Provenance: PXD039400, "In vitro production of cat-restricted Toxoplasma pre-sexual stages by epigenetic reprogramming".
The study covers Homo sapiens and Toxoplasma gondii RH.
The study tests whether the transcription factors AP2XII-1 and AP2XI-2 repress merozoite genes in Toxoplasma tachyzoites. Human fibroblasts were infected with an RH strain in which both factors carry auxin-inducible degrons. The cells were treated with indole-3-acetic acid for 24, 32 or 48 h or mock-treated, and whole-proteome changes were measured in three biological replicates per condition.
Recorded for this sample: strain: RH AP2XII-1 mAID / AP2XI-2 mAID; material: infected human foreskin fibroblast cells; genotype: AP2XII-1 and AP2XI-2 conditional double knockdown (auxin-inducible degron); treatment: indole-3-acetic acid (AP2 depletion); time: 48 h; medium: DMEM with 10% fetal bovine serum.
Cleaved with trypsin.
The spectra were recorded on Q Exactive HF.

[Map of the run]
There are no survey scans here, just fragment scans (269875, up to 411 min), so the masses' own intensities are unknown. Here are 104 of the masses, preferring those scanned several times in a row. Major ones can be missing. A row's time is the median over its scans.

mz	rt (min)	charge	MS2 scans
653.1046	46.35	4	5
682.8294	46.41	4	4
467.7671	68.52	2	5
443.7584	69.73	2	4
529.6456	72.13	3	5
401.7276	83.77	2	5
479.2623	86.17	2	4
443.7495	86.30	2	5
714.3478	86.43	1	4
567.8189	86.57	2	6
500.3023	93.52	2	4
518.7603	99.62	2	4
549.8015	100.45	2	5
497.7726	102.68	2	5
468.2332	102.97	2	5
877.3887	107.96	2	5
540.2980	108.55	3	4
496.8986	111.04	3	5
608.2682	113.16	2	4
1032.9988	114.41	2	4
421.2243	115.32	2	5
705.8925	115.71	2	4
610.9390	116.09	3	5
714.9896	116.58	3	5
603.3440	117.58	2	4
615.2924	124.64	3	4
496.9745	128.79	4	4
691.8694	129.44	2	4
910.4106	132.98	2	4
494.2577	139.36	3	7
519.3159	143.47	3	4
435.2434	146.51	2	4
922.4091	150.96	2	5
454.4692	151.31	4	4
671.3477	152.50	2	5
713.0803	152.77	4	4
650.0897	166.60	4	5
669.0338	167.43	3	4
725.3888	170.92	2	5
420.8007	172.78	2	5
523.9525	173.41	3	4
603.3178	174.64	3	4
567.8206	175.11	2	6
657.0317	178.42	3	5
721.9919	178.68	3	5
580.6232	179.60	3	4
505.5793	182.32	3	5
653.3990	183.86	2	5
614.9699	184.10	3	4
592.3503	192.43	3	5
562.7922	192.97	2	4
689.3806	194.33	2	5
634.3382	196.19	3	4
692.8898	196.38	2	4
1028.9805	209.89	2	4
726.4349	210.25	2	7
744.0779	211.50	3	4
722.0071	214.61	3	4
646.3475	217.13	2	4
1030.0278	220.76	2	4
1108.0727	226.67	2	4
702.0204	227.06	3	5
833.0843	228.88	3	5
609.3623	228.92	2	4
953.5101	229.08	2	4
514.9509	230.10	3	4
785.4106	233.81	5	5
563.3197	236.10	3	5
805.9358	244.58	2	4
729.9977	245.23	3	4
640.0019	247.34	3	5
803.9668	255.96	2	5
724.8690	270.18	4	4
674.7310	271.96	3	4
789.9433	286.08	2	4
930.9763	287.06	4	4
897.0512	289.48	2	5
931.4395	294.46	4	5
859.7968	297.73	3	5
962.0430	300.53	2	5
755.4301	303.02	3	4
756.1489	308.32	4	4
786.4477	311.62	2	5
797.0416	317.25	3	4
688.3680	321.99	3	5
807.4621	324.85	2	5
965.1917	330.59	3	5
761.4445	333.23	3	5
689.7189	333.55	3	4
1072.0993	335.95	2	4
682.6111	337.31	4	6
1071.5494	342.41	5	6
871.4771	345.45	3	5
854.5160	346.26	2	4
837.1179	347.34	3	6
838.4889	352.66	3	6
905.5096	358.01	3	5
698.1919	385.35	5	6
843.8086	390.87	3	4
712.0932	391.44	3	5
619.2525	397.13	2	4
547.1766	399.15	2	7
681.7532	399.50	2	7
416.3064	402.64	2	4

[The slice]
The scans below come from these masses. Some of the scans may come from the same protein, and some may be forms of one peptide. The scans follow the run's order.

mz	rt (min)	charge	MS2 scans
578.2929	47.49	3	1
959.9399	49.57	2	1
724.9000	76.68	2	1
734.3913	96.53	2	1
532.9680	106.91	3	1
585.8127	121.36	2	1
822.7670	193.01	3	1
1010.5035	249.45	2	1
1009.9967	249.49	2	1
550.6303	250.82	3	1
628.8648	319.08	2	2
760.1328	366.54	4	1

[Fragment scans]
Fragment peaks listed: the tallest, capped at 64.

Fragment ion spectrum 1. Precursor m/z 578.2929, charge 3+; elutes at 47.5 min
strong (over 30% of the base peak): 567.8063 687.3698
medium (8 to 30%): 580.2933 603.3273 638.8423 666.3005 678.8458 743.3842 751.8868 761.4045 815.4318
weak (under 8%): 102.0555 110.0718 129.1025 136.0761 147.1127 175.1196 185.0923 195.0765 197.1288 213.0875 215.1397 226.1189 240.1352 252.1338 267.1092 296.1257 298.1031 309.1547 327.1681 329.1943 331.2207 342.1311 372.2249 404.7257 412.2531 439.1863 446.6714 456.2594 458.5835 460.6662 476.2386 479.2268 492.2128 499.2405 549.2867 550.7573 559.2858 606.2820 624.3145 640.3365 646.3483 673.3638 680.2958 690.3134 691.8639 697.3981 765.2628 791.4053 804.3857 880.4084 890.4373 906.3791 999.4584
Sequence: ETEPAAPQTPAPPDRR (near certain)
Source protein: Uncharacterized protein (TGRH88_015580, A0A7J6KC70, Toxoplasma gondii)
Fragment assignments: 102.0555 (a1); 175.1196 (y1); 213.0875 (b2-H2O); 226.1189 (internal PQ); 240.1352 (internal PAA); 309.1547 (internal PQT-H2O); 327.1681 (internal PQT); 331.2207 (y2); 342.1311 (b3-H2O); 404.7257 (y7++); 439.1863 (b4-H2O); 458.5835 (y13+++); 567.8063 (y10++); 603.3273 (y11++); 638.8423 (y12++); 687.3698 (y13++); 743.3842 (y14-NH3++); 751.8868 (y14++)

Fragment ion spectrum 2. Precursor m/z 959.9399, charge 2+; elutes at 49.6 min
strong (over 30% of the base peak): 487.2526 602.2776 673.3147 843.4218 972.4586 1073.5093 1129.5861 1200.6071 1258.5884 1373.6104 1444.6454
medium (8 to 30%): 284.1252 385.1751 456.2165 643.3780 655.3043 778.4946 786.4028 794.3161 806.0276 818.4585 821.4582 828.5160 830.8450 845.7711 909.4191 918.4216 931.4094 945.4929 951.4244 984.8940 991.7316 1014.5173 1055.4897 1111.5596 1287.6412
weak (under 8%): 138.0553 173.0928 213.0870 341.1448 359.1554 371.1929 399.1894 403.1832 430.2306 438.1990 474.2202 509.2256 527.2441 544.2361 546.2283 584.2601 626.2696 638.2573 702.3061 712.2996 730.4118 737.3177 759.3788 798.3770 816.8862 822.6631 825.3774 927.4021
Sequence: ATETAADGQTEGLADGPDAK isolated at M+1 (near certain)
Source protein: Uncharacterized protein (TGRH88_015580, A0A7J6KC70, Toxoplasma gondii)
Fragment assignments: 173.0928 (b2); 213.0870 (internal PD); 284.1252 (b3-H2O); 341.1448 (internal ADGP); 359.1554 (internal QTE); 371.1929 (internal EGLA); 385.1751 (b4-H2O); 403.1832 (b4); 430.2306 (y4); 456.2165 (b5-H2O); 474.2202 (b5); 487.2526 (y5); 527.2441 (b6-H2O); 584.2601 (y6-H2O); 602.2776 (y6); 655.3043 (y7-H2O); 673.3147 (y7); 786.4028 (y8); 843.4218 (y9); 972.4586 (y10); 1055.4897 (y11-H2O); 1073.5093 (y11); 1258.5884 (y13); 1373.6104 (y14); 1444.6454 (y15)

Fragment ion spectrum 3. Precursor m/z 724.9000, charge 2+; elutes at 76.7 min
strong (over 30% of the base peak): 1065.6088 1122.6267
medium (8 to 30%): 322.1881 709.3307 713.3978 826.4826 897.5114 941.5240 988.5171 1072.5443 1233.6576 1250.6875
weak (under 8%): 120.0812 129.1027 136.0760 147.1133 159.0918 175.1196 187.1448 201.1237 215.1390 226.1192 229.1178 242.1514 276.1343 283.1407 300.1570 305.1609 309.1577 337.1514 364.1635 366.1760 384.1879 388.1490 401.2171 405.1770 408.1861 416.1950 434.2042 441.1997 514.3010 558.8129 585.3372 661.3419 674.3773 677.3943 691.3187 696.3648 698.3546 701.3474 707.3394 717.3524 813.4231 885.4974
Sequence: TPQGPAALQALPER (near certain)
Source protein: Uncharacterized protein (TGRH88_015580, A0A7J6KC70, Toxoplasma gondii)
Fragment assignments: 175.1196 (y1); 226.1192 (internal PQ); 242.1514 (internal LQ); 283.1407 (internal PQG); 309.1577 (b3-H2O); 366.1760 (b4-H2O); 384.1879 (b4); 401.2171 (y3); 514.3010 (y4); 585.3372 (y5); 674.3773 (y13++); 696.3648 (y6-NH3); 713.3978 (y6); 826.4826 (y7); 897.5114 (y8); 1065.6088 (y10); 1122.6267 (y11); 1233.6576 (y12-NH3); 1250.6875 (y12)

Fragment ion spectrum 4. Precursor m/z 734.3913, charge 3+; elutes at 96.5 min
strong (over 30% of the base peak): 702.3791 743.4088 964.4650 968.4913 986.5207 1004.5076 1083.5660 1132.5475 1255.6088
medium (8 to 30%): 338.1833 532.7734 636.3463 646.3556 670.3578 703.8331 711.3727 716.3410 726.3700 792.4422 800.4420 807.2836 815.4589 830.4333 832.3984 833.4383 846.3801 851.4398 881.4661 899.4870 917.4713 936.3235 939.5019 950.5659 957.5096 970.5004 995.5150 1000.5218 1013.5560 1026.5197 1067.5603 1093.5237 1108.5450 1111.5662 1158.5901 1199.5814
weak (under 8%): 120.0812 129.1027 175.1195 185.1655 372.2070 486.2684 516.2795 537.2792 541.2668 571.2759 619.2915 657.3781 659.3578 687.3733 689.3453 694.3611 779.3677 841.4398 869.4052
Sequence: ARPLSLSSSSPLSSSPPLSSSR isolated at M+1 (very likely)
Source protein: Uncharacterized protein (TGRH88_015580, A0A7J6KC70, Toxoplasma gondii)
Fragment assignments: 175.1195 (y1); 372.2070 (y7++); 646.3556 (y6); 726.3700 (y7-NH3); 743.4088 (y7); 830.4333 (y8); 899.4870 (b9); 917.4713 (y9); 986.5207 (b10); 1004.5076 (y10); 1083.5660 (b11)

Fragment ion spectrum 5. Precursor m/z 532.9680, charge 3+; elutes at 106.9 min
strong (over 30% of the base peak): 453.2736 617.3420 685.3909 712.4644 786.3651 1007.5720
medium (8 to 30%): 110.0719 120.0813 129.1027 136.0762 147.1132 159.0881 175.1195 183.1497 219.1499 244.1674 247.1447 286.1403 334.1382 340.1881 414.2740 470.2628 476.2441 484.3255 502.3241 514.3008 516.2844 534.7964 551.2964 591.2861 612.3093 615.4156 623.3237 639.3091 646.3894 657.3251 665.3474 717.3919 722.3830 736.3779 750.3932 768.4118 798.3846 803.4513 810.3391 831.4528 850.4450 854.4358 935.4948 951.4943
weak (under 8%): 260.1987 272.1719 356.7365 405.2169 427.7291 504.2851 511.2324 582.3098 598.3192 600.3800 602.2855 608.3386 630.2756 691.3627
Sequence: GVEDKQEVPIELIK (near certain)
Source protein: Uncharacterized protein (TGRH88_015580, A0A7J6KC70, Toxoplasma gondii)
Fragment assignments: 129.1027 (a2); 147.1132 (y1); 260.1987 (y2); 286.1403 (b3); 340.1881 (internal PIE); 356.7365 (y6++); 453.2736 (internal PIEL); 502.3241 (y4); 615.4156 (y5); 639.3091 (b6-H2O); 657.3251 (b6); 712.4644 (y6); 717.3919 (b13-NH3++); 786.3651 (b7)

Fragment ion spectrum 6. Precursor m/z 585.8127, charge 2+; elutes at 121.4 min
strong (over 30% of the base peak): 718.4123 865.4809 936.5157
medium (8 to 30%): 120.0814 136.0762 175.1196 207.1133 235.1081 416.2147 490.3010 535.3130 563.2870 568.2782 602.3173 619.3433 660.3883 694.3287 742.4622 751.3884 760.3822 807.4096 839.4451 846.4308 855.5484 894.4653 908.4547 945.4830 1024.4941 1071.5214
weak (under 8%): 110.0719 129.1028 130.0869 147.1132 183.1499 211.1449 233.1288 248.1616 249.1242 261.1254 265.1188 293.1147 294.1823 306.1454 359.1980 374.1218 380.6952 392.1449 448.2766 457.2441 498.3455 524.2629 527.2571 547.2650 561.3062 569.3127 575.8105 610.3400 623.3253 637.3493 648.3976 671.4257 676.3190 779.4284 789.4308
Sequence: AYAFVETLTR (near certain)
Source protein: Uncharacterized protein (TGRH88_015580, A0A7J6KC70, Toxoplasma gondii)
Fragment assignments: 120.0814 (F immonium); 136.0762 (Y immonium); 175.1196 (y1); 207.1133 (a2); 235.1081 (b2); 306.1454 (b3); 490.3010 (y4); 602.3173 (y5-NH3); 619.3433 (y5); 718.4123 (y6); 865.4809 (y7); 936.5157 (y8)
Likely co-fragmented peptide: FEDMISSLTK [z=2] - 147.1132 (y1); 248.1616 (y2); 392.1449 (b3); 448.2766 (y4); 535.3130 (y5); 648.3976 (y6); 894.4653 (y8)

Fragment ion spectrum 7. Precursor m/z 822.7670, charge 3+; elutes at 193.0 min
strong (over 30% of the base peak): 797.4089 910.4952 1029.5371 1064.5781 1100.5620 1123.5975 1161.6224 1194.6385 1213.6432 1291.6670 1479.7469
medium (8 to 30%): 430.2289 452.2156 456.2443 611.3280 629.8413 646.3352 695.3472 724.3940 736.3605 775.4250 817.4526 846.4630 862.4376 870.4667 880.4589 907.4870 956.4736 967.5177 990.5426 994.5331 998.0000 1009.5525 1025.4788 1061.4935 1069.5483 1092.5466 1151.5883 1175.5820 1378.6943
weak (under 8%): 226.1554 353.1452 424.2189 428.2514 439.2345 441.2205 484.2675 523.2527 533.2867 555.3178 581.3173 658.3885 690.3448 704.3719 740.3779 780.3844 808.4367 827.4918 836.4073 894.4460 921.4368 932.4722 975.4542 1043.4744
Sequence: VAGDLVVAYVTSPEASVLHQPGEK (very likely)
Source protein: Uncharacterized protein (TGRH88_015580, A0A7J6KC70, Toxoplasma gondii)
Fragment assignments: 428.2514 (a5); 430.2289 (y4); 456.2443 (b5); 533.2867 (y10++); 555.3178 (b6); 646.3352 (y12++); 695.3472 (y6); 740.3779 (y14++); 808.4367 (y7); 862.4376 (y16-H2O++); 870.4667 (b9-H2O); 907.4870 (y8); 994.5331 (y9); 1151.5883 (b23-H2O++); 1291.6670 (y12); 1378.6943 (y13); 1479.7469 (y14)

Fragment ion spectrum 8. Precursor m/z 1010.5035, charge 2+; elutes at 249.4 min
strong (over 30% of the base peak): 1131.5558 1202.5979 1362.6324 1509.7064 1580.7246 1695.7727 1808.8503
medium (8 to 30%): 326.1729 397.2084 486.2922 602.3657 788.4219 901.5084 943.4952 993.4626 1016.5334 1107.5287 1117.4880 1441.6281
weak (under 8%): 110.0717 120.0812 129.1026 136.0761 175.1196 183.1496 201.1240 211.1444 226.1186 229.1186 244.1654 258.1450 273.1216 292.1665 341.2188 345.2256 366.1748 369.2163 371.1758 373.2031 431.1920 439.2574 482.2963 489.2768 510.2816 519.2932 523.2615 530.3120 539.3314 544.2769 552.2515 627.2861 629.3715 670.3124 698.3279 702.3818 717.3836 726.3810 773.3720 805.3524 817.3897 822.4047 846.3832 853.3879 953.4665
Sequence: LPLDAFC(cam)ADDLADLSGAVR isolated at M+1 (near certain)
Source protein: Uncharacterized protein (TGRH88_015580, A0A7J6KC70, Toxoplasma gondii)
Fragment assignments: 120.0812 (F immonium); 175.1196 (y1); 183.1496 (a2); 201.1240 (internal LS); 211.1444 (b2); 229.1186 (internal LD); 258.1450 (internal LSG); 326.1729 (internal PLD); 345.2256 (y3); 397.2084 (internal PLDA); 439.2574 (b4); 489.2768 (y5); 544.2769 (internal PLDAF); 602.3657 (y6); 717.3836 (y7); 788.4219 (y8); 817.3897 (b7); 901.5084 (y9); 953.4665 (y18++); 1016.5334 (y10); 1131.5558 (y11); 1202.5979 (y12); 1362.6324 (y13); 1509.7064 (y14); 1580.7246 (y15); 1695.7727 (y16); 1808.8503 (y17)

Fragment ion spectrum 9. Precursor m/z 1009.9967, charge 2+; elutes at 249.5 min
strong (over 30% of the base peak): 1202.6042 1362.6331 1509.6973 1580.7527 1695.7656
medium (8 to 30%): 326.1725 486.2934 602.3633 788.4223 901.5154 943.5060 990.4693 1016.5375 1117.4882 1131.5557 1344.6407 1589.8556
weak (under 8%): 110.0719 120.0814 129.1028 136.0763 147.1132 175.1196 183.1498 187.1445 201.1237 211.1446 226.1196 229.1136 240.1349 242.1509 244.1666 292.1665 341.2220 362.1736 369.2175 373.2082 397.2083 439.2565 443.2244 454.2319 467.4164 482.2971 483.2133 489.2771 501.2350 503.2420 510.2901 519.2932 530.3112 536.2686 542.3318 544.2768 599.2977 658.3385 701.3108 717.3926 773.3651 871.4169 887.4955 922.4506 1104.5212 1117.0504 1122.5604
Sequence: LPLDAFC(cam)ADDLADLSGAVR (near certain)
Source protein: Uncharacterized protein (TGRH88_015580, A0A7J6KC70, Toxoplasma gondii)
Fragment assignments: 120.0814 (F immonium); 175.1196 (y1); 183.1498 (a2); 201.1237 (internal LS); 211.1446 (b2); 326.1725 (internal PLD); 397.2083 (internal PLDA); 439.2565 (b4); 482.2971 (a5); 489.2771 (y5); 510.2901 (b5); 544.2768 (internal PLDAF); 602.3633 (y6); 717.3926 (y7); 788.4223 (y8); 901.5154 (y9); 1016.5375 (y10); 1131.5557 (y11); 1202.6042 (y12); 1344.6407 (y13-H2O); 1362.6331 (y13); 1509.6973 (y14); 1580.7527 (y15); 1695.7656 (y16)

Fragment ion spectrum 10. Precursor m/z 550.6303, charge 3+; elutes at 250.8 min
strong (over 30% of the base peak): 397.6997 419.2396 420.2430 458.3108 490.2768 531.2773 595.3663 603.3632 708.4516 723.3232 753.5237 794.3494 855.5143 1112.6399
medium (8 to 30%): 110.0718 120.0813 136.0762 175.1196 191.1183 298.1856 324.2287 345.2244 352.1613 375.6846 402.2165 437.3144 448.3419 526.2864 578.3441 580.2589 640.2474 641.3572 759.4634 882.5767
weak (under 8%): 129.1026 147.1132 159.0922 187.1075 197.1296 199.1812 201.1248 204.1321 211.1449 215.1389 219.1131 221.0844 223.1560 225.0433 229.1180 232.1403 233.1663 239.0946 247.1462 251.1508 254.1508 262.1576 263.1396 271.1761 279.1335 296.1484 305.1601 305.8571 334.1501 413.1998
Sequence: DVHWANAFLHIIGR isolated at M+1 (near certain)
Source protein: Uncharacterized protein (TGRH88_015580, A0A7J6KC70, Toxoplasma gondii)
Fragment assignments: 110.0718 (H immonium); 120.0813 (F immonium); 159.0922 (W immonium); 175.1196 (y1); 187.1075 (a2); 232.1403 (y2); 298.1856 (y5++); 334.1501 (b3-H2O); 345.2244 (y3); 352.1613 (b3); 458.3108 (y4); 578.3441 (y5-NH3); 595.3663 (y5); 708.4516 (y6); 723.3232 (b6); 794.3494 (b7); 855.5143 (y7)

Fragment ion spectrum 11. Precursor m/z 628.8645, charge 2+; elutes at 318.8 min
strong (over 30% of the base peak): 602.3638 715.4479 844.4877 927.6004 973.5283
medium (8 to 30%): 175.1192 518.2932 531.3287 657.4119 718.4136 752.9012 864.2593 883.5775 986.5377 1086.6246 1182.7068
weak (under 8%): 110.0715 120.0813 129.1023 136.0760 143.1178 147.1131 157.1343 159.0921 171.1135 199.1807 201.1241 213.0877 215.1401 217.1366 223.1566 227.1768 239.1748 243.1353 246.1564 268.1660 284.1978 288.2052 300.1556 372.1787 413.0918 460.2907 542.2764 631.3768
Sequence: GLLEELAATLAR (near certain)
Source protein: Uncharacterized protein (TGRH88_015580, A0A7J6KC70, Toxoplasma gondii)
Fragment assignments: 143.1178 (a2); 171.1135 (b2); 175.1192 (y1); 199.1807 (internal LL-CO); 215.1401 (internal TL); 227.1768 (internal LL); 243.1353 (internal LE); 246.1564 (y2); 284.1978 (b3); 372.1787 (internal LEE); 460.2907 (y4); 531.3287 (y5); 542.2764 (b5); 602.3638 (y6); 715.4479 (y7); 844.4877 (y8); 973.5283 (y9); 1086.6246 (y10)

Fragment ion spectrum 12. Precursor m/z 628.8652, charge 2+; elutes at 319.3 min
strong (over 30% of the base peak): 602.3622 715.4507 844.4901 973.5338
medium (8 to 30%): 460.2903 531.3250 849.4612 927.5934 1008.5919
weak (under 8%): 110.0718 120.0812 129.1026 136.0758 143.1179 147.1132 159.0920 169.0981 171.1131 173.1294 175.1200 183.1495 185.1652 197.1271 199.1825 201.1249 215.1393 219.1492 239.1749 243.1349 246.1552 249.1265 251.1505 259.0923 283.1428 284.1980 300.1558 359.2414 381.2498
Same precursor as scan 11. Shared peaks include that scan's y1, y2, y4, y5, y6, y7, y8 and y9.
Sequence: GLLEELAATLAR (near certain)
Source protein: Uncharacterized protein (TGRH88_015580, A0A7J6KC70, Toxoplasma gondii)
Fragment assignments: 143.1179 (a2); 171.1131 (b2); 175.1200 (y1); 197.1271 (internal TL-H2O); 215.1393 (internal TL); 243.1349 (internal LE); 246.1552 (y2); 259.0923 (internal EE); 284.1980 (b3); 359.2414 (y3); 460.2903 (y4); 531.3250 (y5); 602.3622 (y6); 715.4507 (y7); 844.4901 (y8); 973.5338 (y9)

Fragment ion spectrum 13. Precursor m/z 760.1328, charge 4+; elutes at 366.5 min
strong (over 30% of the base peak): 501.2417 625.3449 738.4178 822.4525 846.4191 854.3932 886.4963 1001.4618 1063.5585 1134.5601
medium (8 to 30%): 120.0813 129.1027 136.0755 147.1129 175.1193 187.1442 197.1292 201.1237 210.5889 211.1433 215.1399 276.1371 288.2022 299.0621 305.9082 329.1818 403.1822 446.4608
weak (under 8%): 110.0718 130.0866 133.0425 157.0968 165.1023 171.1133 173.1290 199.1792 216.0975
Sequence: TNC(cam)RPPQFFQLLSDSIEEHLEALHR (very likely)
Source protein: Uncharacterized protein (TGRH88_015580, A0A7J6KC70, Toxoplasma gondii)
Fragment assignments: 110.0718 (H immonium); 120.0813 (F immonium); 133.0425 (C(cam) immonium); 175.1193 (y1); 216.0975 (b2); 403.1822 (internal LSDS); 501.2417 (b8++); 625.3449 (y5); 738.4178 (y6); 854.3932 (b7); 1001.4618 (b8)

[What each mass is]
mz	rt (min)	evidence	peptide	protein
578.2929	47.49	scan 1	ETEPAAPQTPAPPDRR	Uncharacterized protein (A0A7J6KC70)
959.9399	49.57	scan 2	ATETAADGQTEGLADGPDAK isolated at M+1	Uncharacterized protein (A0A7J6KC70)
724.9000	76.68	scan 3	TPQGPAALQALPER	Uncharacterized protein (A0A7J6KC70)
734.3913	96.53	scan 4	ARPLSLSSSSPLSSSPPLSSSR isolated at M+1	Uncharacterized protein (A0A7J6KC70)
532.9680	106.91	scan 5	GVEDKQEVPIELIK	Uncharacterized protein (A0A7J6KC70)
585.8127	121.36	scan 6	AYAFVETLTR	Uncharacterized protein (A0A7J6KC70)
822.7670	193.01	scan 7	VAGDLVVAYVTSPEASVLHQPGEK	Uncharacterized protein (A0A7J6KC70)
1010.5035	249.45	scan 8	LPLDAFC(cam)ADDLADLSGAVR isolated at M+1	Uncharacterized protein (A0A7J6KC70)
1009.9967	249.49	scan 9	LPLDAFC(cam)ADDLADLSGAVR	Uncharacterized protein (A0A7J6KC70)
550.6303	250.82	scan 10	DVHWANAFLHIIGR isolated at M+1	Uncharacterized protein (A0A7J6KC70)
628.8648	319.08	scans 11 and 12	GLLEELAATLAR	Uncharacterized protein (A0A7J6KC70)
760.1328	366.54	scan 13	TNC(cam)RPPQFFQLLSDSIEEHLEALHR	Uncharacterized protein (A0A7J6KC70)

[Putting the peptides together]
- Scans 1, 2, 3, 4, 5, 6, 7, 8, 9, 10, 11, 12 and 13: 11 peptides of Uncharacterized protein (TGRH88_015580, A0A7J6KC70, Toxoplasma gondii). These scans cover residues 181-194, 231-242, 301-320, 370-394, 433-456, 472-493, 538-556, 711-726, 809-822 and 891-914 of its 920 residues.